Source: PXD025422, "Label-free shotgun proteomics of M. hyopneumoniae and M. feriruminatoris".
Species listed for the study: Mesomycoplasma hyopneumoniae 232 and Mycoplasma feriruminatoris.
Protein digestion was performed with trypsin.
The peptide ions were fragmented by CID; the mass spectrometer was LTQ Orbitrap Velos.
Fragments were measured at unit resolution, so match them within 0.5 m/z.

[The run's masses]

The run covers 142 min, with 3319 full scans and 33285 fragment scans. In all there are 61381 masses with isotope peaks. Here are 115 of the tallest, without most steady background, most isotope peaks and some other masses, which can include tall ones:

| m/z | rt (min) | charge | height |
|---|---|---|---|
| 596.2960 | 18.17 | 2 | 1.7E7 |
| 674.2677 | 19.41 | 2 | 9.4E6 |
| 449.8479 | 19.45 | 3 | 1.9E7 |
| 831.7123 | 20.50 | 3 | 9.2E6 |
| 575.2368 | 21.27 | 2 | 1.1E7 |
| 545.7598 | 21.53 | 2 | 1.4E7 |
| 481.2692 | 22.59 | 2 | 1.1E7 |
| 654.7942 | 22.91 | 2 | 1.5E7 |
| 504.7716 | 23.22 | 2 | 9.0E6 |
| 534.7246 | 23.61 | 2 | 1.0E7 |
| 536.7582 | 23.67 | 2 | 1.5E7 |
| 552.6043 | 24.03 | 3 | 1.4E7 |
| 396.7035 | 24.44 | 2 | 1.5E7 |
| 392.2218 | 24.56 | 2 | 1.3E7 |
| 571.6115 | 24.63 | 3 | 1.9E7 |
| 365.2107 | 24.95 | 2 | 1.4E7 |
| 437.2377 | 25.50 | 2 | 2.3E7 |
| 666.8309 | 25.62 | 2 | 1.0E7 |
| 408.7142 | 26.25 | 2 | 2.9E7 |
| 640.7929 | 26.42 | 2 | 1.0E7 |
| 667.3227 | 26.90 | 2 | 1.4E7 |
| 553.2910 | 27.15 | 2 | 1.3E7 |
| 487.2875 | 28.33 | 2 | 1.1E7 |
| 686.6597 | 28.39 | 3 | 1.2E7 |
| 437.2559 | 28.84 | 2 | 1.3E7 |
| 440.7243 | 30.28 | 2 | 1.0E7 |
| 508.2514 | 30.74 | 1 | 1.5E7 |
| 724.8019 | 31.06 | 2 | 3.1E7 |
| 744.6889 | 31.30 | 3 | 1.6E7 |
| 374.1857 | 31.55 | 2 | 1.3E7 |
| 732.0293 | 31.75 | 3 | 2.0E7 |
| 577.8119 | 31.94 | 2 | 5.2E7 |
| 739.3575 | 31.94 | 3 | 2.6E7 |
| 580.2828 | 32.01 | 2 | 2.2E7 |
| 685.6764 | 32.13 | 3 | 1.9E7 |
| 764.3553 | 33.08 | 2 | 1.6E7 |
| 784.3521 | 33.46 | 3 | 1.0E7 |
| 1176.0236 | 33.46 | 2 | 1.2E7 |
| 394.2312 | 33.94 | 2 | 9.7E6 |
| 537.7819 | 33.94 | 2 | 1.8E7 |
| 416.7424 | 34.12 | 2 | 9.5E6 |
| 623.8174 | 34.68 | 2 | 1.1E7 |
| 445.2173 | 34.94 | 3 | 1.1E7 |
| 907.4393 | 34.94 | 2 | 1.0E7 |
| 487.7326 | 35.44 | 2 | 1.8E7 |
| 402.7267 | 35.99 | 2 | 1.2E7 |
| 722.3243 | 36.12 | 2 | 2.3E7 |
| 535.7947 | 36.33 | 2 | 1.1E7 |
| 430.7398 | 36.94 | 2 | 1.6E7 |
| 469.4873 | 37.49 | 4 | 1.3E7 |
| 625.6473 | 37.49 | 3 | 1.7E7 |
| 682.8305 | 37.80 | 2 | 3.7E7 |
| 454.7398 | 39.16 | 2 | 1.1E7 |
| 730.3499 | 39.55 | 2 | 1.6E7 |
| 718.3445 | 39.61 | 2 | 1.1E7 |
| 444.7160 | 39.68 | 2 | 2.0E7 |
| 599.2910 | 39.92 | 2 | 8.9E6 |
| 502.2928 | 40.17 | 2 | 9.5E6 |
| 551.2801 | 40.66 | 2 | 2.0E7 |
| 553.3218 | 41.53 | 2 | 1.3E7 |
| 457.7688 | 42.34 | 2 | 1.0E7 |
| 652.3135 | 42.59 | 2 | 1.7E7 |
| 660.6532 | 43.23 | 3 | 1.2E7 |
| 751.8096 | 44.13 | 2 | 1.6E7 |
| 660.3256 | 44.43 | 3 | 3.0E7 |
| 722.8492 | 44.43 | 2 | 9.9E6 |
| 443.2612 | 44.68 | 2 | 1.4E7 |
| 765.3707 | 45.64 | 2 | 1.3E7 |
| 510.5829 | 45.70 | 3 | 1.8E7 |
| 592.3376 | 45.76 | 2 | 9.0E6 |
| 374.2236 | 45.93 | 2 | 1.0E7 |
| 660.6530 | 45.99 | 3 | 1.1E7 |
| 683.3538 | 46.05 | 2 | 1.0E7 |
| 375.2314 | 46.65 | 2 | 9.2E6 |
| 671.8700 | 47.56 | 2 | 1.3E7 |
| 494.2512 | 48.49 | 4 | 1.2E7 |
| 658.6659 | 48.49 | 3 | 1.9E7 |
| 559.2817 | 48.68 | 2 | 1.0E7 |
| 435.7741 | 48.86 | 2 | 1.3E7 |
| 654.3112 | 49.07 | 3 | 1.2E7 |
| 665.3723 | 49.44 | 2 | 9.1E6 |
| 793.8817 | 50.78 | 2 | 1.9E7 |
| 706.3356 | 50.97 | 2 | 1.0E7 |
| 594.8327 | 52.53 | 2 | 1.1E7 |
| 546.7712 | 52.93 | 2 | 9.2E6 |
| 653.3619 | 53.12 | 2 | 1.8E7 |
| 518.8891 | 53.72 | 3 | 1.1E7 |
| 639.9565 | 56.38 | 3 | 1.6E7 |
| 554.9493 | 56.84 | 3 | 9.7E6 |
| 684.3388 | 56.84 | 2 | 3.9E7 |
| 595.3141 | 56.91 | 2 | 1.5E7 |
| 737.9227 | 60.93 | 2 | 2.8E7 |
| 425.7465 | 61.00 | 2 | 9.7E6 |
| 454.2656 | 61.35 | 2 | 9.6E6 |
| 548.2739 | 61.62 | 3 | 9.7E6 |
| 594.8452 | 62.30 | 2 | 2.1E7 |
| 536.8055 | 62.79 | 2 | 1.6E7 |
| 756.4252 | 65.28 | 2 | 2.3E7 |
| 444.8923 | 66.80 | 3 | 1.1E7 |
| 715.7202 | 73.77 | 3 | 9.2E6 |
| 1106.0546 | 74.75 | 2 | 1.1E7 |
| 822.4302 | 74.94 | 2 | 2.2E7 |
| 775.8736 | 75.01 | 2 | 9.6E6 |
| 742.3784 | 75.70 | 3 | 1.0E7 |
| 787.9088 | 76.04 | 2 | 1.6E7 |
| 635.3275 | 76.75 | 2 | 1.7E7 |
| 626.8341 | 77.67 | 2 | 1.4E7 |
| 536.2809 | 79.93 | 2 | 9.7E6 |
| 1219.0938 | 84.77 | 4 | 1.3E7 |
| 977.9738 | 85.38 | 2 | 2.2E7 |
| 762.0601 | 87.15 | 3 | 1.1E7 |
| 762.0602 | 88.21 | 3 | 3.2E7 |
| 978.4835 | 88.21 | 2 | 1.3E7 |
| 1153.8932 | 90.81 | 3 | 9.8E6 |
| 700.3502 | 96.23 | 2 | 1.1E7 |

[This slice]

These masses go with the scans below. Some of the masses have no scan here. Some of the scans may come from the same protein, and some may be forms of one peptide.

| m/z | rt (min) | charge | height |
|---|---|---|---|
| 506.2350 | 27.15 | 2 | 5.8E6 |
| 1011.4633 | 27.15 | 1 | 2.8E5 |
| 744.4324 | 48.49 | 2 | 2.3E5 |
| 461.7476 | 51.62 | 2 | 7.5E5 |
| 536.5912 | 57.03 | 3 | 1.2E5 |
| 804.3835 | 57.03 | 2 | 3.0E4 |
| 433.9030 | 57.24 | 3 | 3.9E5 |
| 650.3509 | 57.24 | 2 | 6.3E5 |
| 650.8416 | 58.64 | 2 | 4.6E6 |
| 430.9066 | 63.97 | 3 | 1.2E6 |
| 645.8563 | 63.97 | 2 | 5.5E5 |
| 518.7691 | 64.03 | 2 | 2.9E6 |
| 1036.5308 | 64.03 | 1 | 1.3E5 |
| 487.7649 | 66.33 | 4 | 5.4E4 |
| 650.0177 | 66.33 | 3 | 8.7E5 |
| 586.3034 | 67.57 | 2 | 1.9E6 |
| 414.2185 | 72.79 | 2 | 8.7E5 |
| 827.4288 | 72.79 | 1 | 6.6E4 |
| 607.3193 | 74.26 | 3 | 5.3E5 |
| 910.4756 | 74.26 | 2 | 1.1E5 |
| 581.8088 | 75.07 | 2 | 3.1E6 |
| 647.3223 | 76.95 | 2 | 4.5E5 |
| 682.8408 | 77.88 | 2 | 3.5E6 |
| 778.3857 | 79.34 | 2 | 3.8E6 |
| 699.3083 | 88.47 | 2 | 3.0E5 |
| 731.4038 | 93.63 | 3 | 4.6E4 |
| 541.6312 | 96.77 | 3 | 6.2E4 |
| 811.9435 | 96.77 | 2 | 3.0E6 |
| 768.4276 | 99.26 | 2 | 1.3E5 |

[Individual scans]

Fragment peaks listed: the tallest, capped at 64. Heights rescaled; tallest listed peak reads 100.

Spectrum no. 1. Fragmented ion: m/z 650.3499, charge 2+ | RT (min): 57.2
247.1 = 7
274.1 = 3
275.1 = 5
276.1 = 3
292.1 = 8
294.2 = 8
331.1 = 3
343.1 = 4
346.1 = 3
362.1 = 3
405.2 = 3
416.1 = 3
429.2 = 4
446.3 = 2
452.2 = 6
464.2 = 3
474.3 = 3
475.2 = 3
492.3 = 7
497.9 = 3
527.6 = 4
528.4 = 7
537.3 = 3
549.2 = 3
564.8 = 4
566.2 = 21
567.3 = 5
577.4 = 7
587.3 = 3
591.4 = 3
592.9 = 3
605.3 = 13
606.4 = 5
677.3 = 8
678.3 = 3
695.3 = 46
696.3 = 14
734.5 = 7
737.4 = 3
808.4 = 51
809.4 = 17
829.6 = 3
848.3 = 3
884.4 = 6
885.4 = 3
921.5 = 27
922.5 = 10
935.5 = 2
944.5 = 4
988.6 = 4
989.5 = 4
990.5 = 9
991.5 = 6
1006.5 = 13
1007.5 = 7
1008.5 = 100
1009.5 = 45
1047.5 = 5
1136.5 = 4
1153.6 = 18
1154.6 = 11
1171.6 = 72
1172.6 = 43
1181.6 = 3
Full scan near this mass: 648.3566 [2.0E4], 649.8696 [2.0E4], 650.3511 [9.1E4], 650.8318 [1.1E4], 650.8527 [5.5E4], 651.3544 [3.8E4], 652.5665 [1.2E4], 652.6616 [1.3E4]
What each peak is:
y2 +FK	294.2
y4 +SA	452.2
y5 +N	566.2
y6 +E	695.3
y7 +I	808.4
y8 +L	921.5
y9 +S	1008.5
y10 +Y	1171.6
b2 +KY	292.1
b4 +SL	492.3
b5 +I	605.3
b6 +E	734.5
b8 +NS	935.5
b9 +A	1006.5
b10 +F	1153.6
y5-NH3	549.2
y6-H2O	677.3
y9-H2O	990.5
b2-H2O	274.1
b2-NH3	275.1
b3-NH3	362.1
b4-H2O	474.3
b4-NH3	475.2
b5-H2O	587.3
b9-NH3	989.5
b10-NH3	1136.5
a4	464.2
y5 13C	567.3
b5 13C	606.4
y6 13C	696.3
y7 13C	809.4
y8 13C	922.5
b9 13C	1007.5
y9 13C	1009.5
y10 13C	1172.6
Interpretation: KYSLIENSAFK [firm]
Source protein: Protein p97 cilium adhesin (P97, Q601L9, Mesomycoplasma hyopneumoniae)

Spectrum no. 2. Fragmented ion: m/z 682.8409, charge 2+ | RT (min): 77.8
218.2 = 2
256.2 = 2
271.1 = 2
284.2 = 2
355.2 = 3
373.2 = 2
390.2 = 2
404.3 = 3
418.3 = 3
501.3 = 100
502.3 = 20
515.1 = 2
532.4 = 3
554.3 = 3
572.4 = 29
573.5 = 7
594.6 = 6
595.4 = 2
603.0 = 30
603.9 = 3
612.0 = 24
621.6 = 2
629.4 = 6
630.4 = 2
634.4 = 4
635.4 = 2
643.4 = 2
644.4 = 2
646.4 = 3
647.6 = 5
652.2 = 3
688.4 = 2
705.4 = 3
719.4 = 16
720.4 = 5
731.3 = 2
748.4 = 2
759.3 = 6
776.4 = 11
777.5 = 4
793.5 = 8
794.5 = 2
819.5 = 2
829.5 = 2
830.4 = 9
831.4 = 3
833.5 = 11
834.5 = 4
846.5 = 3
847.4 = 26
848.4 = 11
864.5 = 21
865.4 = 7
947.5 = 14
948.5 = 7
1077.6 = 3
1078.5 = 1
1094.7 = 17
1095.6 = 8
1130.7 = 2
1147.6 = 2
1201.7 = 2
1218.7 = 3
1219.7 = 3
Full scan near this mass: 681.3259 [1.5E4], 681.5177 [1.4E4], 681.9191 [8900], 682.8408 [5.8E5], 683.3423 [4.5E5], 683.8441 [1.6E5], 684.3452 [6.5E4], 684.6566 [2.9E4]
What each peak is:
y2 +AK	218.2
y3 +W	404.3
y4 +P	501.3
y5 +A	572.4
y6 +F	719.4
y7 +N	833.5
y8 +N	947.5
y9 +F	1094.7
y10++ +Q	612.0
b3 +AAQ	271.1
b4 +F	418.3
b5 +N	532.4
b6 +N	646.4
b7 +F	793.5
b8 +A	864.5
b10 +PW	1147.6
b11 +A	1218.7
y5-H2O	554.3
y9-NH3	1077.6
y10-H2O++	603.0
b6-NH3	629.4
b7-NH3	776.4
b8-H2O	846.5
b8-NH3	847.4
b11-NH3	1201.7
y4 13C	502.3
y5 13C	573.5
b6-NH3 13C	630.4
y6 13C	720.4
b7-NH3 13C	777.5
b7 13C	794.5
y7 13C	834.5
b8-NH3 13C	848.4
b8 13C	865.4
y8 13C	948.5
y9-NH3 13C	1078.5
y9 13C	1095.6
b11 13C	1219.7
Interpretation: AAQFNNFAPWAK [firm]
Source protein: Protein p97 cilium adhesin (P97, Q601L9, Mesomycoplasma hyopneumoniae)

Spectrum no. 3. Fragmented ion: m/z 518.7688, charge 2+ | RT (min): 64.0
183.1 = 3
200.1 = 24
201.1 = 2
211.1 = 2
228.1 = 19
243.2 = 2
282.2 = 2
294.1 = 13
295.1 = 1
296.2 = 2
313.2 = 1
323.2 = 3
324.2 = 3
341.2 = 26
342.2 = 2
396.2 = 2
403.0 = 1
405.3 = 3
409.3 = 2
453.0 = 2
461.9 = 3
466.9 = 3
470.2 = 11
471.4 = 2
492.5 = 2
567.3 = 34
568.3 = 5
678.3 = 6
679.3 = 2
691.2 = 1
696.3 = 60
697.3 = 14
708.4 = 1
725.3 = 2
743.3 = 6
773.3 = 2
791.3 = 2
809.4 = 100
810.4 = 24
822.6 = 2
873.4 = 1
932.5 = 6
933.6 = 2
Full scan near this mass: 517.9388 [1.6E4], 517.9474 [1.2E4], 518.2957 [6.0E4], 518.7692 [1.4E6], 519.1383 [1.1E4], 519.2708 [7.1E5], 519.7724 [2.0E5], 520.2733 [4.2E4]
What each peak is:
y2 +FK	294.1
y3 +D	409.3
y5 +GT	567.3
y6 +E	696.3
y7 +L	809.4
y7++	405.3
y8++ +L	461.9
b2 +NL	228.1
b3 +L	341.2
b4 +E	470.2
b7 +GTD	743.3
y6-H2O	678.3
y7-H2O	791.3
b2-NH3	211.1
b3-H2O	323.2
b3-NH3	324.2
b7-H2O	725.3
b8-NH3	873.4
a2	200.1
a3	313.2
b4 13C	471.4
y5 13C	568.3
y6 13C	697.3
y7 13C	810.4
Interpretation: NLLEGTDFK [firm]
Source protein: Protein p97 cilium adhesin (P97, Q601L9, Mesomycoplasma hyopneumoniae)

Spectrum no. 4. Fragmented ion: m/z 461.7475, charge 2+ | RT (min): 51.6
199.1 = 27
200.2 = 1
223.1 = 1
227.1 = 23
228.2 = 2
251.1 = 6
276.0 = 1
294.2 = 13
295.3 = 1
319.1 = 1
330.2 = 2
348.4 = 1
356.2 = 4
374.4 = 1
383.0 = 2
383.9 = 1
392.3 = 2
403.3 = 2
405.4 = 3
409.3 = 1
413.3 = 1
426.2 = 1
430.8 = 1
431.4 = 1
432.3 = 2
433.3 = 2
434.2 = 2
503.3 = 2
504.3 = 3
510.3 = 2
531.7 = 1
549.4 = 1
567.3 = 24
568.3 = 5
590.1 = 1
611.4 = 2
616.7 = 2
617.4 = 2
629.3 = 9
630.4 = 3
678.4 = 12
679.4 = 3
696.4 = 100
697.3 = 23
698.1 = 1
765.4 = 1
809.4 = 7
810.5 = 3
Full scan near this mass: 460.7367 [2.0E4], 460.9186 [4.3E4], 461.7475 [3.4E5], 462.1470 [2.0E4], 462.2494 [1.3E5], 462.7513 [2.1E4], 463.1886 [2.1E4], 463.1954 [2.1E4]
Compared with scan 3, the neutral mass is about 114.04 Da lighter. Recurring here: scan 3's y2, y5, y6, y7 and y7++. Moved by the same mass: that scan's b3 to 227.1 (b2 here), b4 to 356.2 (b3 here), b7 to 629.3 (b6 here).
What each peak is:
y2 +FK	294.2
y5 +GTD	567.3
y6 +E	696.4
y7 +L	809.4
y7++	405.4
b2 +LL	227.1
b3 +E	356.2
b6 +GTD	629.3
y6-H2O	678.4
a2	199.1
y5 13C	568.3
b6 13C	630.4
y6 13C	697.3
y7 13C	810.5
Interpretation: LLEGTDFK [firm]
Source protein: Protein p97 cilium adhesin (P97, Q601L9, Mesomycoplasma hyopneumoniae)

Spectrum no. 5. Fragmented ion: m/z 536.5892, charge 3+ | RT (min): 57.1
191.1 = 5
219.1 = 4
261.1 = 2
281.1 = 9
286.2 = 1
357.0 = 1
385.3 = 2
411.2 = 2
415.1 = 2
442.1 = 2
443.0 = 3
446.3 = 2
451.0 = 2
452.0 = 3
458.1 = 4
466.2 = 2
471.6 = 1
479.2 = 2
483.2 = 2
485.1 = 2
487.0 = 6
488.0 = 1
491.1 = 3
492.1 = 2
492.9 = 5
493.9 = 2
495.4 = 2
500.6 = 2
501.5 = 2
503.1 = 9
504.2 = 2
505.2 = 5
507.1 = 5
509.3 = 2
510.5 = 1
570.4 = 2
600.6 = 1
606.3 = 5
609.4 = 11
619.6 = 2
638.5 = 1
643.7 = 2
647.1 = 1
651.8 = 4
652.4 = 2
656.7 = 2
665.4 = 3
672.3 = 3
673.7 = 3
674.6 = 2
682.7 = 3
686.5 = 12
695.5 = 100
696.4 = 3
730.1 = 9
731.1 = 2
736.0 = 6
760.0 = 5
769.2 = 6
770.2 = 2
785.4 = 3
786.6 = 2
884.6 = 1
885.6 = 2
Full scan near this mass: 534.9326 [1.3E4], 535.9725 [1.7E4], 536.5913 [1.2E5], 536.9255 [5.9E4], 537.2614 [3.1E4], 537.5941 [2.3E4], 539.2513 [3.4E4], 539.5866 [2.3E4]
What each peak is:
y4	505.2
y5 +T	606.3
y6++ +Y	385.3
y9++ +KLE	570.4
y10++ +Y	651.8
y11++ +S	695.5
b2 +AF	219.1
b10++	609.4
y11-H2O++	686.5
a2	191.1
Interpretation: AFSYKLEYTDENK [firm]
Source protein: Protein p97 cilium adhesin (P97, Q601L9, Mesomycoplasma hyopneumoniae)

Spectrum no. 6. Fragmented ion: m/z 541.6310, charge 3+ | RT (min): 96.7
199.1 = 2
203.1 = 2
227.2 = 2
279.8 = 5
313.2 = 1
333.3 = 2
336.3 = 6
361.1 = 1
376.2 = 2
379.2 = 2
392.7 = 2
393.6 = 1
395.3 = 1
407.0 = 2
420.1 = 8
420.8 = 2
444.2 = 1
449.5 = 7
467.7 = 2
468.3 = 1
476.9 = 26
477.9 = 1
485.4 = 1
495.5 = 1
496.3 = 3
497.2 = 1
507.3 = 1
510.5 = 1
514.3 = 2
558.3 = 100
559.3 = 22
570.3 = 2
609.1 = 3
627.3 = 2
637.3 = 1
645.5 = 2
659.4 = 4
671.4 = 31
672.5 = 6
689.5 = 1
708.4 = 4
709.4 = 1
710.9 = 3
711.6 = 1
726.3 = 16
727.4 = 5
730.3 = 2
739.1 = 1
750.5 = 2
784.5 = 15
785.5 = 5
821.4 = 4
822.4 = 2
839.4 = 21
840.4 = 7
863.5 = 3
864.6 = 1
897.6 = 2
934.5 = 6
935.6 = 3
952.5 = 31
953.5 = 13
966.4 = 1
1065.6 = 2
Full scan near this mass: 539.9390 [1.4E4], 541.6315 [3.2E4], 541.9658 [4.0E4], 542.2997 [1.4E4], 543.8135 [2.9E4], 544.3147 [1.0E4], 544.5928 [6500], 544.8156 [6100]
What each peak is:
y5	558.3
y5++	279.8
y6 +L	671.4
y6++	336.3
y7 +L	784.5
y8 +L	897.6
y8++	449.5
y13++	710.9
b7	726.3
b8 +L	839.4
b9 +L	952.5
b9++	476.9
b10 +L	1065.6
b7-H2O	708.4
b8-H2O	821.4
b9-H2O	934.5
b9-H2O++	467.7
y5 13C	559.3
y6 13C	672.5
b7-H2O 13C	709.4
b7 13C	727.4
y7 13C	785.5
b8-H2O 13C	822.4
b8 13C	840.4
b9-H2O 13C	935.6
b9 13C	953.5
Interpretation: SDGFYGVLLLPQSVK [firm]
Source protein: Protein p97 cilium adhesin (P97, Q601L9, Mesomycoplasma hyopneumoniae)

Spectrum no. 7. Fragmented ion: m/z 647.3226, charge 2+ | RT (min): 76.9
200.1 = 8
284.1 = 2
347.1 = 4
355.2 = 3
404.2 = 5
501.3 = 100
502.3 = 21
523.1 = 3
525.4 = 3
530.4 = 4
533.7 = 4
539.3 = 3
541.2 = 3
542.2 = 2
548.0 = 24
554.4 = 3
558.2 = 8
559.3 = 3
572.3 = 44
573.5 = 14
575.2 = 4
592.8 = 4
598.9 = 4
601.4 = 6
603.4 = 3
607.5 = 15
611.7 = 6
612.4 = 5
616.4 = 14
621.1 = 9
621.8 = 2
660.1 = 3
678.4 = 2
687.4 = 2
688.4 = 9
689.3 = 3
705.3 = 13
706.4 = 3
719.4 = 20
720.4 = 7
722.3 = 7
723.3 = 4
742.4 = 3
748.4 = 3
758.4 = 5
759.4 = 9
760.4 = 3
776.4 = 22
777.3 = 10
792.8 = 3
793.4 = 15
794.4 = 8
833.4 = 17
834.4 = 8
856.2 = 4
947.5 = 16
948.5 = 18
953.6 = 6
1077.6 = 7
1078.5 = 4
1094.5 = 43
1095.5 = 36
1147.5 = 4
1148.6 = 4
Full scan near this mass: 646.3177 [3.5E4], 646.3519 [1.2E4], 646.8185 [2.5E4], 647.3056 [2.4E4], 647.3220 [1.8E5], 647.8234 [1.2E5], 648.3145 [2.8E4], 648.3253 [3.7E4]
Against scan 2, this peptide measures about 71.04 Da lighter. Recurring here: that scan's y3, y4, y5, y6, y7, y8 and y9. Shifted by that mass: scan 2's b3 to 200.1 (b2 here), b4 to 347.1 (b3 here), b6 to 575.2 (b5 here), b7 to 722.3 (b6 here), b8 to 793.4 (b7 here).
What each peak is:
y3 +WAK	404.2
y4 +P	501.3
y5 +A	572.3
y6 +F	719.4
y7 +N	833.4
y8 +N	947.5
y9 +F	1094.5
y9++	548.0
b2 +AQ	200.1
b3 +F	347.1
b5 +NN	575.2
b6 +F	722.3
b7 +A	793.4
b10 +PWA	1147.5
y9-NH3	1077.6
b5-NH3	558.2
b6-NH3	705.3
b7-NH3	776.4
y4 13C	502.3
b5-NH3 13C	559.3
y5 13C	573.5
b6-NH3 13C	706.4
y6 13C	720.4
b6 13C	723.3
b7-NH3 13C	777.3
b7 13C	794.4
y7 13C	834.4
y9-NH3 13C	1078.5
y9 13C	1095.5
Interpretation: AQFNNFAPWAK [firm]
Source protein: Protein p97 cilium adhesin (P97, Q601L9, Mesomycoplasma hyopneumoniae)

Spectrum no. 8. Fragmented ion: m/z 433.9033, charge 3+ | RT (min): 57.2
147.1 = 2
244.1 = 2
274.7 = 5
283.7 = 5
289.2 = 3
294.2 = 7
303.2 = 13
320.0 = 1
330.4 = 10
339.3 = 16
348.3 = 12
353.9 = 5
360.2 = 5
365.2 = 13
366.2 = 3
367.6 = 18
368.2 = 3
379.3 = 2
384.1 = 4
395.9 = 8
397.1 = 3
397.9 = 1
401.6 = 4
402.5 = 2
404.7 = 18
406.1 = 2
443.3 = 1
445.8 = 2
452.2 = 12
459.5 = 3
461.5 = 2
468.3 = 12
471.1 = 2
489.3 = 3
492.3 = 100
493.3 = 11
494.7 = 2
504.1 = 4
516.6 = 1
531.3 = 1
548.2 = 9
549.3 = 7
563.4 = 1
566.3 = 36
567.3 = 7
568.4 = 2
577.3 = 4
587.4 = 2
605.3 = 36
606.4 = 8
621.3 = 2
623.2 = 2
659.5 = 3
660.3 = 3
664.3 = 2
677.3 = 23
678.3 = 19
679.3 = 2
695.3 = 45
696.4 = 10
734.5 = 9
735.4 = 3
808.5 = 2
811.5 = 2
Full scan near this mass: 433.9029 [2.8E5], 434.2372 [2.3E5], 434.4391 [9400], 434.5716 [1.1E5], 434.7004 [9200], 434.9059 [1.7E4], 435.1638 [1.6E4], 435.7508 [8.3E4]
The same neutral mass as scan 1, at another charge and at about the same time. Recurring here: scan 1's b4, b5, b6, y2, y4, y5 and y6.
What each peak is:
y2 +FK	294.2
y3 +A	365.2
y4 +S	452.2
y5 +N	566.3
y5++	283.7
y6 +E	695.3
y6++	348.3
y7++ +I	404.7
b4	492.3
b5 +I	605.3
b5++	303.2
b6 +E	734.5
b6++	367.6
b8++ +NS	468.3
y5-H2O	548.2
y6-H2O	677.3
y6-H2O++	339.3
y3 13C	366.2
b4 13C	493.3
y5 13C	567.3
b5 13C	606.4
y6 13C	696.4
b6 13C	735.4
Interpretation: KYSLIENSAFK [firm]
Source protein: Protein p97 cilium adhesin (P97, Q601L9, Mesomycoplasma hyopneumoniae)

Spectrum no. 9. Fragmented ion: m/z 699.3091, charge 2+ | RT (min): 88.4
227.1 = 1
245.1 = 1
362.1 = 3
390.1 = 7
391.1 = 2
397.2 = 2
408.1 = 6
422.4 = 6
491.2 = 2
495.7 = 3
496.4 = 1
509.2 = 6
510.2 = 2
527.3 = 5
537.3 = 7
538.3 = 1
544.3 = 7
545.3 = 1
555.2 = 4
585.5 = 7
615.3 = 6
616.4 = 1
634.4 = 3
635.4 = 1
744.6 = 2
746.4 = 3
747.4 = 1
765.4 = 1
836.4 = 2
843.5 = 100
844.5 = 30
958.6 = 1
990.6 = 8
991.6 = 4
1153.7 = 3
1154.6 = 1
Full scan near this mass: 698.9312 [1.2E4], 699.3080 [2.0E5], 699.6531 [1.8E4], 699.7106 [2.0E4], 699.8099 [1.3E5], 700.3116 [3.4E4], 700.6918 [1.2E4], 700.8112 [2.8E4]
What each peak is:
y3 +SYK	397.2
y4 +F	544.3
y5 +A	615.3
y6 +M	746.4
y7 +P	843.5
y7++	422.4
y8 +F	990.6
y8++	495.7
y9 +Y	1153.7
b2 +ED	245.1
b3 +Y	408.1
b4 +F	555.2
b2-H2O	227.1
b3-H2O	390.1
b4-H2O	537.3
b5-H2O	634.4
b3-H2O 13C	391.1
b4-H2O 13C	538.3
y4 13C	545.3
y5 13C	616.4
b5-H2O 13C	635.4
y6 13C	747.4
y7 13C	844.5
y8 13C	991.6
y9 13C	1154.6
Interpretation: EDYFPMAFSYK [firm]
Source protein: Protein p97 cilium adhesin (P97, Q601L9, Mesomycoplasma hyopneumoniae)

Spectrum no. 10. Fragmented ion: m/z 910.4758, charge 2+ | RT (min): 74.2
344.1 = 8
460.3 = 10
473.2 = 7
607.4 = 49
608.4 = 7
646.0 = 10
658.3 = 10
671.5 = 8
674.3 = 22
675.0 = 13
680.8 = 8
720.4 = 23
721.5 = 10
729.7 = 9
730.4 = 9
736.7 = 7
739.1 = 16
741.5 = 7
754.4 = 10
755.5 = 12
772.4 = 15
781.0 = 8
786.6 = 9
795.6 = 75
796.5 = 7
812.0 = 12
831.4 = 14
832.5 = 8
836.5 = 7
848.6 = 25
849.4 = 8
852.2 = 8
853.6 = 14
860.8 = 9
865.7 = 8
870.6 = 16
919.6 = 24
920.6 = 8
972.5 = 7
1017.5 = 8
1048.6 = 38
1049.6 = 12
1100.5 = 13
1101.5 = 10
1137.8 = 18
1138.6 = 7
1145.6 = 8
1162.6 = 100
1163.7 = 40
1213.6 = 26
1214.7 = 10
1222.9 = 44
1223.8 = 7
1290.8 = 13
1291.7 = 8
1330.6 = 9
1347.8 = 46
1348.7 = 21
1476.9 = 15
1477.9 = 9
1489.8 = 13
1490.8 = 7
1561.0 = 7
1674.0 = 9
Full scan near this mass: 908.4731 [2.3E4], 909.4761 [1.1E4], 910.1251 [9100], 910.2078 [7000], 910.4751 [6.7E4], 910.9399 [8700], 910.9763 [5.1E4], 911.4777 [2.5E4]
What each peak is:
y4	460.3
y5 +F	607.4
y6 +I	720.4
y7 +Q	848.6
y8 +A	919.6
y9 +E	1048.6
y10 +N	1162.6
y11 +K	1290.8
y11++	646.0
y12 +G	1347.8
y12++	674.3
y13 +E	1476.9
y13++	739.1
y14++ +L	795.6
b3 +TEL	344.1
b4 +E	473.2
b6 +GK	658.3
b7 +N	772.4
b9 +EA	972.5
b10 +Q	1100.5
b11 +I	1213.6
b13 +FE	1489.8
b14 +A	1561.0
b14++	781.0
b15 +L	1674.0
y7-NH3	831.4
y10-NH3	1145.6
y14-H2O++	786.6
b7-H2O	754.4
b7-NH3	755.5
y5 13C	608.4
y6 13C	721.5
y7-NH3 13C	832.5
y7 13C	849.4
y8 13C	920.6
y9 13C	1049.6
b10 13C	1101.5
y10 13C	1163.7
b11 13C	1214.7
y11 13C	1291.7
y12 13C	1348.7
y13 13C	1477.9
b13 13C	1490.8
Interpretation: TELEGKNEAQIFEALK [firm]
Source protein: Protein p97 cilium adhesin (P97, Q601L9, Mesomycoplasma hyopneumoniae)

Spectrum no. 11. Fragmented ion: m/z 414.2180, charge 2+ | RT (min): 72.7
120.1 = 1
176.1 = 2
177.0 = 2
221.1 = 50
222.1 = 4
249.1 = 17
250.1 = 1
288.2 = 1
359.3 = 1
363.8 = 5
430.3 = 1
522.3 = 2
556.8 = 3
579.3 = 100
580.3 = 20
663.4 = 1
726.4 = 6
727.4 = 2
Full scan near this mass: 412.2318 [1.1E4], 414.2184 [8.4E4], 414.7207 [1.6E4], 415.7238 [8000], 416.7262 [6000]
What each peak is:
y5	579.3
y6 +F	726.4
y6++	363.8
b2 +TF	249.1
a2	221.1
immonium F	120.1
y5 13C	580.3
y6 13C	727.4
Interpretation: TFGDFLK [firm]
Source protein: Protein p97 cilium adhesin (P97, Q601L9, Mesomycoplasma hyopneumoniae)

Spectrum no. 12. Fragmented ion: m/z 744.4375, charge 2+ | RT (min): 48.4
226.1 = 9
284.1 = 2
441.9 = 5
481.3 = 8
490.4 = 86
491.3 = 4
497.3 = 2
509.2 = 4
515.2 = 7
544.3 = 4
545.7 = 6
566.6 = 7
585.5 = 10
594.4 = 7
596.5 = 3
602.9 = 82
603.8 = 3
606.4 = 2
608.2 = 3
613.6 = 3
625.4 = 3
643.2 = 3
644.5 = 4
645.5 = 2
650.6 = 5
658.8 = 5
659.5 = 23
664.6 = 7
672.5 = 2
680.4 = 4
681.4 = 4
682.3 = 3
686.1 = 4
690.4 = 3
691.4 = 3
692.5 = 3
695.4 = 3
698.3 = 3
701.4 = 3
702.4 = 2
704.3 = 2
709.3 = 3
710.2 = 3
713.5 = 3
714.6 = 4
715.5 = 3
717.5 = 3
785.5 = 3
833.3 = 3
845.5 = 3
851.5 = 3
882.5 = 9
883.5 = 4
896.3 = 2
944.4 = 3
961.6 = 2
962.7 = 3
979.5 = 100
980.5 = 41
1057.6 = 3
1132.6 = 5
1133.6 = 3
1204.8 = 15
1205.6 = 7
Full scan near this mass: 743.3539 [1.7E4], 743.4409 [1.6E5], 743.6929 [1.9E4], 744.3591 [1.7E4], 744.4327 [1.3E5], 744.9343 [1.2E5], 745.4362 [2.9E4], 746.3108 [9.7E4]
What each peak is:
y5	515.2
y6 +K	643.2
y8 +AA	785.5
y9 +P	882.5
y10 +P	979.5
y10++	490.4
y12 +PQ	1204.8
y12++	602.9
y13++ +L	659.5
b3 +GIL	284.1
b5 +PQ	509.2
b6 +P	606.4
b9 +PAA	845.5
y5-H2O	497.3
y6-H2O	625.4
y10-H2O	961.6
y9 13C	883.5
y10 13C	980.5
y12 13C	1205.6
Interpretation: GILPQPPAAKPEAAK [good]
Source protein: Protein p97 cilium adhesin (P97, Q601L9, Mesomycoplasma hyopneumoniae)

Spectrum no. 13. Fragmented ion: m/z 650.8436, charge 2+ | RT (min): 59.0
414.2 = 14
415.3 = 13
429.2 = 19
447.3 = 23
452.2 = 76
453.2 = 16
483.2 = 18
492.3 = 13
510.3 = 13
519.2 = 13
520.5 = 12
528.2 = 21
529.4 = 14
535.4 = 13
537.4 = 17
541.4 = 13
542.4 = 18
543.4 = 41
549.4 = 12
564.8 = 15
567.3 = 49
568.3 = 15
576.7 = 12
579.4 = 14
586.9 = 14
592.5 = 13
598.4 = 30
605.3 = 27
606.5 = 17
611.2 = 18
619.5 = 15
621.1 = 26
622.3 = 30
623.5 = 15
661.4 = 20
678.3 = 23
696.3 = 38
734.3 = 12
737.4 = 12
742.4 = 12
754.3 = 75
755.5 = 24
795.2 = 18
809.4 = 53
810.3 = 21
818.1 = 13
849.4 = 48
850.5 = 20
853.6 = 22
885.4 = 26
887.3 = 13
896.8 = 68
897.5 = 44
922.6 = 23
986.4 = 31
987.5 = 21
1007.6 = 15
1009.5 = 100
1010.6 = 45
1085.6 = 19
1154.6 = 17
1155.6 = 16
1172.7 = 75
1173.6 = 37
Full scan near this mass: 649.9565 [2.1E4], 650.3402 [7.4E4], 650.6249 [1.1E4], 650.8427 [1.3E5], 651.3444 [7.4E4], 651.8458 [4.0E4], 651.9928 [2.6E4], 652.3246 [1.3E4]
Against scan 8, the neutral mass is about 0.98 Da heavier. The peaks in common include scan 8's b4, b5, b6 and y4.
What each peak is:
y4	452.2
y5 +N[Deamidated]	567.3
y6 +E	696.3
y7 +I	809.4
y8 +L	922.6
y9 +S	1009.5
y10 +Y	1172.7
y10++	586.9
b4	492.3
b5 +I	605.3
b6 +E	734.3
b7 +N[Deamidated]	849.4
b9 +SA	1007.6
b10 +F	1154.6
y6-H2O	678.3
y4 13C	453.2
y5 13C	568.3
y7 13C	810.3
b7 13C	850.5
y9 13C	1010.6
y10 13C	1173.6
Interpretation: KYSLIEN[Deamidated]SAFK [firm]
Source protein: Protein p97 cilium adhesin (P97, Q601L9, Mesomycoplasma hyopneumoniae)

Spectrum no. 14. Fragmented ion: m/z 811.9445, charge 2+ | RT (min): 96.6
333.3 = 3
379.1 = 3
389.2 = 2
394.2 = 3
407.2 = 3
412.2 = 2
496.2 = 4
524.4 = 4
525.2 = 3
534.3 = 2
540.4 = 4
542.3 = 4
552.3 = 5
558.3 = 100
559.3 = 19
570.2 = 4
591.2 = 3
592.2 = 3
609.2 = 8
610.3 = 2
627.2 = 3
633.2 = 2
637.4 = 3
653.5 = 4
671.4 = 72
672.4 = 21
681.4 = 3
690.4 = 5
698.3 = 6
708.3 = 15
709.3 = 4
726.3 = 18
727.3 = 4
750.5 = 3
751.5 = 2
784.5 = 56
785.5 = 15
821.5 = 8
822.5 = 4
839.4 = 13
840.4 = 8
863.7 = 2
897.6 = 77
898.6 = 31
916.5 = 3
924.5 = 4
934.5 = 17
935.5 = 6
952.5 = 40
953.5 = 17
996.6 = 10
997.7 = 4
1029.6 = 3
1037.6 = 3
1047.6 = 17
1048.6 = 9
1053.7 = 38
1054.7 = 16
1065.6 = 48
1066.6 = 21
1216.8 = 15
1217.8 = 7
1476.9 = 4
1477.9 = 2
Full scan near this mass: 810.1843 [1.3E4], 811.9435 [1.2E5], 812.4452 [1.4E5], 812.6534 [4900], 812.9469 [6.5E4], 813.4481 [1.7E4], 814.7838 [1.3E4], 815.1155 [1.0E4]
Same neutral mass as scan 6, at another charge and at about the same time. Recurring here: scan 6's b7, b8, b9, b10, y5, y6, y7 and y8.
What each peak is:
y3 +SVK	333.3
y5 +PQ	558.3
y6 +L	671.4
y7 +L	784.5
y8 +L	897.6
y9 +V	996.6
y10 +G	1053.7
y11 +Y	1216.8
b4	407.2
b5 +Y	570.2
b6 +G	627.2
b7 +V	726.3
b8 +L	839.4
b9 +L	952.5
b10 +L	1065.6
b14	1476.9
y5-H2O	540.4
y6-H2O	653.5
b4-H2O	389.2
b5-H2O	552.3
b6-H2O	609.2
b7-H2O	708.3
b8-H2O	821.5
b9-H2O	934.5
b10-H2O	1047.6
a4	379.1
a5	542.3
a7	698.3
a9	924.5
a10	1037.6
y5 13C	559.3
b6-H2O 13C	610.3
y6 13C	672.4
b7 13C	727.3
y7 13C	785.5
b8-H2O 13C	822.5
b8 13C	840.4
y8 13C	898.6
b9 13C	953.5
y9 13C	997.7
b10-H2O 13C	1048.6
y10 13C	1054.7
b10 13C	1066.6
y11 13C	1217.8
b14 13C	1477.9
Interpretation: SDGFYGVLLLPQSVK [firm]
Source protein: Protein p97 cilium adhesin (P97, Q601L9, Mesomycoplasma hyopneumoniae)

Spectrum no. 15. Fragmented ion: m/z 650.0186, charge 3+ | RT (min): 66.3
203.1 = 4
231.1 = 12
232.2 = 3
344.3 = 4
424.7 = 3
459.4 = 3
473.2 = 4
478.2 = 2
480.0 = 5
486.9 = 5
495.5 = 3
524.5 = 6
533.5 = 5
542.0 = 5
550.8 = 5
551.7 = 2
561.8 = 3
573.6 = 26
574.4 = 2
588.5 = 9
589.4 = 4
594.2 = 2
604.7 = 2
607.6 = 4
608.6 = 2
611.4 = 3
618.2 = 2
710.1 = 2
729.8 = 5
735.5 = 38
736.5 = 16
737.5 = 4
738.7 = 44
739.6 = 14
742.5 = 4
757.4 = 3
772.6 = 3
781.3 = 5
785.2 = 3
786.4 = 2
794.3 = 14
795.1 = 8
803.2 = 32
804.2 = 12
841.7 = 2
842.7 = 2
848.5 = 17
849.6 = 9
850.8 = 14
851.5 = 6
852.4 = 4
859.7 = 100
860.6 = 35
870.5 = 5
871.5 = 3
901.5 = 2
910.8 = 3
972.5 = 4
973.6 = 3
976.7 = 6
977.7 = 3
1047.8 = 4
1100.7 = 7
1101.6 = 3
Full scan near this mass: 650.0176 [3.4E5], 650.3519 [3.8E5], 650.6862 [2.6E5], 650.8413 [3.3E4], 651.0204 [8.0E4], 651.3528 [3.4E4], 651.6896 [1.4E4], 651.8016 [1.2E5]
Relative to scan 10, the neutral mass is about 128.10 Da heavier. Recurring here: that scan's b3, b4, b9 and b10. Shifted by that mass: that scan's y4 to 588.5 (y5 here), y5 to 735.5 (y6 here), y6 to 848.5 (y7 here), y7 to 976.7 (y8 here), y8 to 1047.8 (y9 here).
What each peak is:
y4	459.4
y5 +E	588.5
y6 +F	735.5
y7 +I	848.5
y8 +Q	976.7
y9 +A	1047.8
y9++	524.5
y12++ +KNE	710.1
y13++ +G	738.7
y14++ +E	803.2
y15++ +L	859.7
y15+++	573.6
b2 +TE	231.1
b3 +L	344.3
b4 +E	473.2
b9	972.5
b10 +Q	1100.7
y14-H2O++ or y14-NH3++	794.3
y15-H2O++ or y15-NH3++	850.8
y5 13C	589.4
y6 13C	736.5
y7 13C	849.6
b9 13C	973.6
y8 13C	977.7
b10 13C	1101.6
Interpretation: TELEGKNEAQIFEALKK [firm]
Source protein: Protein p97 cilium adhesin (P97, Q601L9, Mesomycoplasma hyopneumoniae)

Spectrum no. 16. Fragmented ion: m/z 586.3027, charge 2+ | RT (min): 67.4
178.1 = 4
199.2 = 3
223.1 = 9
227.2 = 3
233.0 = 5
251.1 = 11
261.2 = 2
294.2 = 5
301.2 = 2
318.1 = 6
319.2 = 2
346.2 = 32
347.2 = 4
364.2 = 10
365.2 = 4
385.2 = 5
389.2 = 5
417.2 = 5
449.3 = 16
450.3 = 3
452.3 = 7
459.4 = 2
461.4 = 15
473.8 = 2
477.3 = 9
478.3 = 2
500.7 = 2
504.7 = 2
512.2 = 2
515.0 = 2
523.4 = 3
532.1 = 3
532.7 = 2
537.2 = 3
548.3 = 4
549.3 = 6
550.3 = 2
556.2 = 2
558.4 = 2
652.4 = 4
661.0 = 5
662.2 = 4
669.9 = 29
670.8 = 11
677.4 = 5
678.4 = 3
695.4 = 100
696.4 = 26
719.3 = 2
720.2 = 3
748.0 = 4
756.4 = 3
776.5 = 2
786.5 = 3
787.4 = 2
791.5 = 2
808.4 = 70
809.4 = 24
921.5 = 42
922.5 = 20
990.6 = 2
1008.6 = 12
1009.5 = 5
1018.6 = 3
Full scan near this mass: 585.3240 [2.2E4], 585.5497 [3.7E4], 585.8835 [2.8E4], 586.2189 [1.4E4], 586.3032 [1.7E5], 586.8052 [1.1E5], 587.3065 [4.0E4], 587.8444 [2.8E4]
Compared with scan 1, this peptide measures about 128.09 Da lighter. Recurring here: scan 1's y2, y4, y6, y7, y8 and y9. Shifted by that mass: scan 1's b4 to 364.2 (b3 here), b5 to 477.3 (b4 here).
What each peak is:
y2 +FK	294.2
y3 +A	365.2
y4 +S	452.3
y6 +EN	695.4
y7 +I	808.4
y8 +L	921.5
y8++	461.4
y9 +S	1008.6
b2 +YS	251.1
b3 +L	364.2
b4 +I	477.3
y5-H2O	548.3
y5-NH3	549.3
y6-H2O	677.4
y9-H2O	990.6
b2-H2O	233.0
b3-H2O	346.2
b4-H2O	459.4
a2	223.1
a4	449.3
b4 13C	478.3
y5-NH3 13C	550.3
y6 13C	696.4
y7 13C	809.4
y8 13C	922.5
y9 13C	1009.5
Interpretation: YSLIENSAFK [firm]
Source protein: Protein p97 cilium adhesin (P97, Q601L9, Mesomycoplasma hyopneumoniae)

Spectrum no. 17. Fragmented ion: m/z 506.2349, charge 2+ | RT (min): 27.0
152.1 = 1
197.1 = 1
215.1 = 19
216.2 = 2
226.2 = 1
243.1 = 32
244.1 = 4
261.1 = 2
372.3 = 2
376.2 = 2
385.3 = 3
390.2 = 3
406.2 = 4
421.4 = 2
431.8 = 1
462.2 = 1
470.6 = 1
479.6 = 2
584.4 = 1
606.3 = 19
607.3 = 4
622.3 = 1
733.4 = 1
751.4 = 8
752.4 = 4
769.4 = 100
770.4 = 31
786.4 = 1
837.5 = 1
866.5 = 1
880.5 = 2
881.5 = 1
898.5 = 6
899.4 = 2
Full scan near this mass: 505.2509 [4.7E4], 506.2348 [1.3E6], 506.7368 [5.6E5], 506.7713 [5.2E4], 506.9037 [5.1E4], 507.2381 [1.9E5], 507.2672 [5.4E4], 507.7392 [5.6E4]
What each peak is:
y2 +NK	261.1
y3 +E	390.2
y5 +TD	606.3
y6 +Y	769.4
y6++	385.3
y7 +E	898.5
b2 +LE	243.1
b3 +Y	406.2
b5 +TD	622.3
y3-H2O	372.3
y7-H2O	880.5
a2	215.1
y5 13C	607.3
y6 13C	770.4
y7-H2O 13C	881.5
y7 13C	899.4
Interpretation: LEYTDENK [firm]
Source protein: Protein p97 cilium adhesin (P97, Q601L9, Mesomycoplasma hyopneumoniae)

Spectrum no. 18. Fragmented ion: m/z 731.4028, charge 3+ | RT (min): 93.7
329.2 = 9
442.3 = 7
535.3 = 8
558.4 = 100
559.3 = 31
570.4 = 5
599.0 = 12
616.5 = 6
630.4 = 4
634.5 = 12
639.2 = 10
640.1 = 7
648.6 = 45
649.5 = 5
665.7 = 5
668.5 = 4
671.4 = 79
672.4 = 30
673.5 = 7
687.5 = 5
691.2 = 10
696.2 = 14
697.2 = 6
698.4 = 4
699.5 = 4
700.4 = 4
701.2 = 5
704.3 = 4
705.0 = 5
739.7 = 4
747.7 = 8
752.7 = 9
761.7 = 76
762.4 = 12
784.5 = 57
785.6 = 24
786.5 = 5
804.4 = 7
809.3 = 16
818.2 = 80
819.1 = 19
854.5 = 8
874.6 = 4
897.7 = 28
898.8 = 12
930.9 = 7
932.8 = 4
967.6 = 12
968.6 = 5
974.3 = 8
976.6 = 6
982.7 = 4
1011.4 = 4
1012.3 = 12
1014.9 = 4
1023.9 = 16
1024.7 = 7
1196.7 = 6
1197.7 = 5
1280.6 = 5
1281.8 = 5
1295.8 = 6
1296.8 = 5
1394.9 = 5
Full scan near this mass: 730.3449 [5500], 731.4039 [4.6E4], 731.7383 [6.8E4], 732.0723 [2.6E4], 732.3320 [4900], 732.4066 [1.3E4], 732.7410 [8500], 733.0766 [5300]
Relative to scan 14, this peptide measures about 569.31 Da heavier. Shared peaks include that scan's y5, y6, y7 and y8. Moved by the same mass: that scan's b4 to 976.6 (b9 here), b6 to 1196.7 (b11 here), b7 to 1295.8 (b12 here).
What each peak is:
y5	558.4
y6 +L	671.4
y7 +L	784.5
y8 +L	897.7
y17++	932.8
b3 +NDV	329.2
b4 +I	442.3
b9	976.6
b11 +YG	1196.7
b11++	599.0
b12 +V	1295.8
b12++	648.6
b13++ +L	705.0
b14++ +L	761.7
b15++ +L	818.2
b18++ +PQS	974.3
b19++ +V	1023.9
b13-H2O++ or b13-NH3++	696.2
b14-H2O++ or b14-NH3++	752.7
y5 13C	559.3
y6 13C	672.4
y7 13C	785.6
y8 13C	898.8
b11 13C	1197.7
b12 13C	1296.8
Interpretation: NDVIKSDGFYGVLLLPQSVK [firm]
Source protein: Protein p97 cilium adhesin (P97, Q601L9, Mesomycoplasma hyopneumoniae)

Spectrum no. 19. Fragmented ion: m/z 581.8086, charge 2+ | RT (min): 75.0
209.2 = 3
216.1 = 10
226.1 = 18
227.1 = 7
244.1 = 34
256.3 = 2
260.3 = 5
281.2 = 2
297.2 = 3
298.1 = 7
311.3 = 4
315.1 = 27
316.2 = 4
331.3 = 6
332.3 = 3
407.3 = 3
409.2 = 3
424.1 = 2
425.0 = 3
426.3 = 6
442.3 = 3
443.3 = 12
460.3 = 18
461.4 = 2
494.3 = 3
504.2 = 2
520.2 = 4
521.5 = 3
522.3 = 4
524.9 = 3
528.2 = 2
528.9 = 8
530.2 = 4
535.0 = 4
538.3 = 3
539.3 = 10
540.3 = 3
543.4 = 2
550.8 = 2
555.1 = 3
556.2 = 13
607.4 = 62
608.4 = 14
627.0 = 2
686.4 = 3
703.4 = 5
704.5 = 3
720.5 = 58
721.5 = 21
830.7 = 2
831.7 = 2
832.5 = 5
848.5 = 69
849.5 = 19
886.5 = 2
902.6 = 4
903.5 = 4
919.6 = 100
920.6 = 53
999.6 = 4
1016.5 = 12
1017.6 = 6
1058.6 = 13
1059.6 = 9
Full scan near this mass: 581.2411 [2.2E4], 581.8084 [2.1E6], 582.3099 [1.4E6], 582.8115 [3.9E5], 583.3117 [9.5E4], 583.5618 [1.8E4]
Relative to scan 10, this peptide measures about 657.33 Da lighter. Shared peaks include scan 10's y4, y5, y6, y7 and y8. Shifted by that mass: that scan's b9 to 315.1 (b3 here), b11 to 556.2 (b5 here), b13 to 832.5 (b7 here), b15 to 1016.5 (b9 here).
What each peak is:
y2 +LK	260.3
y3 +A	331.3
y4 +E	460.3
y5 +F	607.4
y6 +I	720.5
y7 +Q	848.5
y8 +A	919.6
b2 +NE	244.1
b3 +A	315.1
b5 +QI	556.2
b7 +FE	832.5
b9 +AL	1016.5
y4-H2O	442.3
b2-H2O	226.1
b3-H2O	297.2
b3-NH3	298.1
b4-NH3	426.3
b5-H2O	538.3
b5-NH3	539.3
b6-NH3	686.4
b8-NH3	886.5
a2	216.1
b4 or y4-NH3	443.3
y4 13C	461.4
b5-NH3 13C	540.3
y5 13C	608.4
y6 13C	721.5
y7 13C	849.5
y8 13C	920.6
b9 13C	1017.6
Interpretation: NEAQIFEALK [firm]
Source protein: Protein p97 cilium adhesin (P97, Q601L9, Mesomycoplasma hyopneumoniae)

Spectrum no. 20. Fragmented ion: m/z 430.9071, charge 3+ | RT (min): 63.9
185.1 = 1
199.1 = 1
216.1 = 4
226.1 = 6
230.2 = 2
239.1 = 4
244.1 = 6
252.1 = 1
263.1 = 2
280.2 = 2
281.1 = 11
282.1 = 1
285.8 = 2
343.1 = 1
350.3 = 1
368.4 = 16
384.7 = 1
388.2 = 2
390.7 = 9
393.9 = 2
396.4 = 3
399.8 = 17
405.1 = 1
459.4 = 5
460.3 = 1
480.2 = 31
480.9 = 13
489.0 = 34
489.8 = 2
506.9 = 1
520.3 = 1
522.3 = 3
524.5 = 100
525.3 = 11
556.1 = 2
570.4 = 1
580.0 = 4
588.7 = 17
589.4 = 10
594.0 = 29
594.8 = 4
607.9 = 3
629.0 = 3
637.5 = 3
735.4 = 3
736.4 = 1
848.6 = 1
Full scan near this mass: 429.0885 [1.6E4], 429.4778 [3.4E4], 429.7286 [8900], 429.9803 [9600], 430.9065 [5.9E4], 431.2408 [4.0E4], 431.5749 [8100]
Relative to scan 19, this peptide measures about 128.10 Da heavier. Recurring here: scan 19's b2. Moved by the same mass: that scan's y2 to 388.2 (y3 here), y3 to 459.4 (y4 here), y5 to 735.4 (y6 here).
What each peak is:
y3 +LKK	388.2
y4 +A	459.4
y6 +FE	735.4
y6++	368.4
y8++ +QI	489.0
y9++ +A	524.5
b2 +NE	244.1
y10-H2O++	580.0
b2-H2O	226.1
a2	216.1
y8-H2O++ or y8-NH3++	480.2
y10++ or y5	588.7
y4 13C	460.3
y6 13C	736.4
Interpretation: NEAQIFEALKK [firm]
Source protein: Protein p97 cilium adhesin (P97, Q601L9, Mesomycoplasma hyopneumoniae)

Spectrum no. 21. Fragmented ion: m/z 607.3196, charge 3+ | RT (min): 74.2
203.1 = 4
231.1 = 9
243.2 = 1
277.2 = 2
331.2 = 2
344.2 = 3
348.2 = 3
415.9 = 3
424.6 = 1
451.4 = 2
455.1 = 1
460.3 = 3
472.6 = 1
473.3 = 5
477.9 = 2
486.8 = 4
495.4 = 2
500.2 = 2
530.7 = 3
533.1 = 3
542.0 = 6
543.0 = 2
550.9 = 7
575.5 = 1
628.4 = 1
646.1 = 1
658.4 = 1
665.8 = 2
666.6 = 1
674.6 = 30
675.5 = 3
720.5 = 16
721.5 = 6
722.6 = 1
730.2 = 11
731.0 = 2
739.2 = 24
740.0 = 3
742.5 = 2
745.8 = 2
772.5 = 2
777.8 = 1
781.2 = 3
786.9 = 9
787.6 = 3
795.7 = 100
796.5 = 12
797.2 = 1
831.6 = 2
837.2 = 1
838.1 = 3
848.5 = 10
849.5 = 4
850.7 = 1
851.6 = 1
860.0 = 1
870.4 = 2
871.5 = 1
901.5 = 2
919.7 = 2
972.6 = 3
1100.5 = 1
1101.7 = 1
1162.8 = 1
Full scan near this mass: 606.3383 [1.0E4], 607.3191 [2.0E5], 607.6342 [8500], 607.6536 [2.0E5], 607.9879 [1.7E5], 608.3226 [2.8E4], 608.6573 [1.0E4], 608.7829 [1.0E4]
Same neutral mass as scan 10, in a different charge state and at about the same time. The peaks in common include that scan's b7, b9, b10, y6, y7, y12++, y13++ and y14++.
What each peak is:
y3 +ALK	331.2
y6 +IFE	720.5
y7 +Q	848.5
y12++	674.6
y13++ +E	739.2
y14++ +L	795.7
b2 +TE	231.1
b3 +L	344.2
b4 +E	473.3
b7 +GKN	772.5
b9 +EA	972.6
b9++	486.8
b10 +Q	1100.5
b10++	550.9
y13-H2O++	730.2
a2	203.1
y6 13C	721.5
y7 13C	849.5
Interpretation: TELEGKNEAQIFEALK [firm]
Source protein: Protein p97 cilium adhesin (P97, Q601L9, Mesomycoplasma hyopneumoniae)

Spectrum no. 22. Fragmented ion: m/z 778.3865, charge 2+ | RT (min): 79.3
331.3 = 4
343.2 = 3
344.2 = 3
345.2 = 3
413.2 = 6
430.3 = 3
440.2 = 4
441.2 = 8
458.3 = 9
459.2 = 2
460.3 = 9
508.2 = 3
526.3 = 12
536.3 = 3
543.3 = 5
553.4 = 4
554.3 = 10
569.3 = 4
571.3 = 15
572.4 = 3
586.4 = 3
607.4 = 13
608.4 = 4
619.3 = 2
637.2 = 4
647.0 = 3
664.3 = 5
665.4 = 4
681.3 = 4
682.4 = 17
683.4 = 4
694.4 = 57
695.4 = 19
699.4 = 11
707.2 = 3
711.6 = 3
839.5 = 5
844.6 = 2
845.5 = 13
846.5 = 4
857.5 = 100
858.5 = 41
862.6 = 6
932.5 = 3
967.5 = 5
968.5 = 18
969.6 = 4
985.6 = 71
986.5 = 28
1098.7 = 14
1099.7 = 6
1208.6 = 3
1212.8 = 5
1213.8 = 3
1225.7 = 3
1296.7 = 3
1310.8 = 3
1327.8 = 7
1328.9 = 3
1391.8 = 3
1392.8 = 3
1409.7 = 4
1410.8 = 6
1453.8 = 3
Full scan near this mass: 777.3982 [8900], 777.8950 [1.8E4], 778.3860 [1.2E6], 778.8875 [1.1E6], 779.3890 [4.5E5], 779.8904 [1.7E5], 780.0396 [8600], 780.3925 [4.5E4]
What each peak is:
y3 +AIK	331.3
y4 +E	460.3
y5 +F	607.4
y6 +S	694.4
y7 +Y	857.5
y8 +Q	985.6
y9 +L	1098.7
y10 +N	1212.8
y11 +D	1327.8
b3 +LDD	344.2
b4 +N	458.3
b5 +L	571.3
b6 +Q	699.4
b7 +Y	862.6
b10 +SFE	1225.7
b11 +A	1296.7
b12 +I	1409.7
y7-H2O	839.5
y8-H2O	967.5
y8-NH3	968.5
y11-NH3	1310.8
b4-H2O	440.2
b4-NH3	441.2
b5-H2O	553.4
b5-NH3	554.3
b6-H2O	681.3
b6-NH3	682.4
b7-H2O	844.6
b7-NH3	845.5
b8-NH3	932.5
b10-NH3	1208.6
b12-H2O	1391.8
a4	430.3
a5	543.3
b4 13C	459.2
b5 13C	572.4
y5 13C	608.4
b6-NH3 13C	683.4
y6 13C	695.4
b7-NH3 13C	846.5
y7 13C	858.5
y8-NH3 13C	969.6
y8 13C	986.5
y9 13C	1099.7
y10 13C	1213.8
y11 13C	1328.9
Interpretation: LDDNLQYSFEAIK [firm]
Source protein: Protein p97 cilium adhesin (P97, Q601L9, Mesomycoplasma hyopneumoniae)

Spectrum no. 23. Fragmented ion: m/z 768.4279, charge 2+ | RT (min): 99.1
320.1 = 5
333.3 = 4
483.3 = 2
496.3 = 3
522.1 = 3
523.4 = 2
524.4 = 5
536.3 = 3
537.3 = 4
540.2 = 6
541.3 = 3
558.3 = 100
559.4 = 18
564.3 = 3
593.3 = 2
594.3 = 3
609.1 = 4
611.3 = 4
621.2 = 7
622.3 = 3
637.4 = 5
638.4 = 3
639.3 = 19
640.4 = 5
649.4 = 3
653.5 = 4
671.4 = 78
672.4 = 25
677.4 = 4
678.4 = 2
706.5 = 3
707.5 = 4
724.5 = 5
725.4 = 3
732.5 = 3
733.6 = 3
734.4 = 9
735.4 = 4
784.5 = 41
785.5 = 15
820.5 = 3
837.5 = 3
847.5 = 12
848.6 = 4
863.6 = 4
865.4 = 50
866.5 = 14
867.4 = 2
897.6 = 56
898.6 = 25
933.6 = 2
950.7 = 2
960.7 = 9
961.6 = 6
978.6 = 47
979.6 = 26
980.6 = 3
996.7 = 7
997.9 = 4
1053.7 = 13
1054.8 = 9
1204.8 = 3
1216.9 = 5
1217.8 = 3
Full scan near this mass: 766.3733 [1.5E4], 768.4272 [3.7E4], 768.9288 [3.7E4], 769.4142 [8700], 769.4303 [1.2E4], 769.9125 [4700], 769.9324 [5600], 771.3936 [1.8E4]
Relative to scan 6, this peptide measures about 87.03 Da lighter. Recurring here: that scan's y5, y6, y7 and y8. Shifted by that mass: scan 6's b7 to 639.3 (b6 here), b9 to 865.4 (b8 here), b10 to 978.6 (b9 here).
What each peak is:
y3 +SVK	333.3
y5 +PQ	558.3
y6 +L	671.4
y7 +L	784.5
y8 +L	897.6
y9 +V	996.7
y10 +G	1053.7
y11 +Y	1216.9
b3 +DGF	320.1
b4 +Y	483.3
b5 +G	540.2
b6 +V	639.3
b8 +LL	865.4
b9 +L	978.6
b6-H2O	621.2
b7-H2O	734.4
b8-H2O	847.5
a6	611.3
a8	837.5
y5 13C	559.4
b6 13C	640.4
y6 13C	672.4
b7-H2O 13C	735.4
y7 13C	785.5
b8-H2O 13C	848.6
b8 13C	866.5
y8 13C	898.6
b9 13C	979.6
y9 13C	997.9
y10 13C	1054.8
y11 13C	1217.8
Interpretation: DGFYGVLLLPQSVK [firm]
Source protein: Protein p97 cilium adhesin (P97, Q601L9, Mesomycoplasma hyopneumoniae)

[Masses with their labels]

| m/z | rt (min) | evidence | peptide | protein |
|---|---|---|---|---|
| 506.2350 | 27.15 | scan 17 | LEYTDENK | P97 |
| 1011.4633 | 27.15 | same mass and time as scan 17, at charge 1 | LEYTDENK | P97 |
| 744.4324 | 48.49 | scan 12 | GILPQPPAAKPEAAK | P97 |
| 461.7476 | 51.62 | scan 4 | LLEGTDFK | P97 |
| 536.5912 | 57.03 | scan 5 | AFSYKLEYTDENK | P97 |
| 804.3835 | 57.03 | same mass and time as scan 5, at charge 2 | AFSYKLEYTDENK | P97 |
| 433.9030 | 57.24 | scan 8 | KYSLIENSAFK | P97 |
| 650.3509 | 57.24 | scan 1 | KYSLIENSAFK | P97 |
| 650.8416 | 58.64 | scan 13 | KYSLIEN[Deamidated]SAFK | P97 |
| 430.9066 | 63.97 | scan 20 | NEAQIFEALKK | P97 |
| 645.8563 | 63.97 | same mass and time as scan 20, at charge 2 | NEAQIFEALKK | P97 |
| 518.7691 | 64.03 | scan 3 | NLLEGTDFK | P97 |
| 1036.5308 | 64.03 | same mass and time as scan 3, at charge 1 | NLLEGTDFK | P97 |
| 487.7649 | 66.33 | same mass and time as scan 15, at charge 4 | TELEGKNEAQIFEALKK | P97 |
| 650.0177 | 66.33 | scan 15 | TELEGKNEAQIFEALKK | P97 |
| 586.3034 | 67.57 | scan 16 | YSLIENSAFK | P97 |
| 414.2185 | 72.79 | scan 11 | TFGDFLK | P97 |
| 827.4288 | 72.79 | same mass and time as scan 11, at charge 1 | TFGDFLK | P97 |
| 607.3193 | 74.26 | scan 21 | TELEGKNEAQIFEALK | P97 |
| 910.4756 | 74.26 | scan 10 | TELEGKNEAQIFEALK | P97 |
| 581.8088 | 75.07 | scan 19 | NEAQIFEALK | P97 |
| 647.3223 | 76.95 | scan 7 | AQFNNFAPWAK | P97 |
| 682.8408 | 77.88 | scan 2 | AAQFNNFAPWAK | P97 |
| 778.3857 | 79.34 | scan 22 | LDDNLQYSFEAIK | P97 |
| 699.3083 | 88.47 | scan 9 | EDYFPMAFSYK | P97 |
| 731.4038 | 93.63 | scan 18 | NDVIKSDGFYGVLLLPQSVK | P97 |
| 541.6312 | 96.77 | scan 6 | SDGFYGVLLLPQSVK | P97 |
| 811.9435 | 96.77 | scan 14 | SDGFYGVLLLPQSVK | P97 |
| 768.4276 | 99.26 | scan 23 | DGFYGVLLLPQSVK | P97 |

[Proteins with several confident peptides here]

- Scans 1, 2, 3, 4, 5, 6, 7, 8, 9, 10, 11, 12, 13, 14, 15, 16, 17, 18, 19, 20, 21, 22 and 23: 19 peptides of Protein p97 cilium adhesin (P97, Q601L9, Mesomycoplasma hyopneumoniae). These scans cover residues 683-729, 736-751, 757-781, 807-821 and 902-920 of its 1108 residues.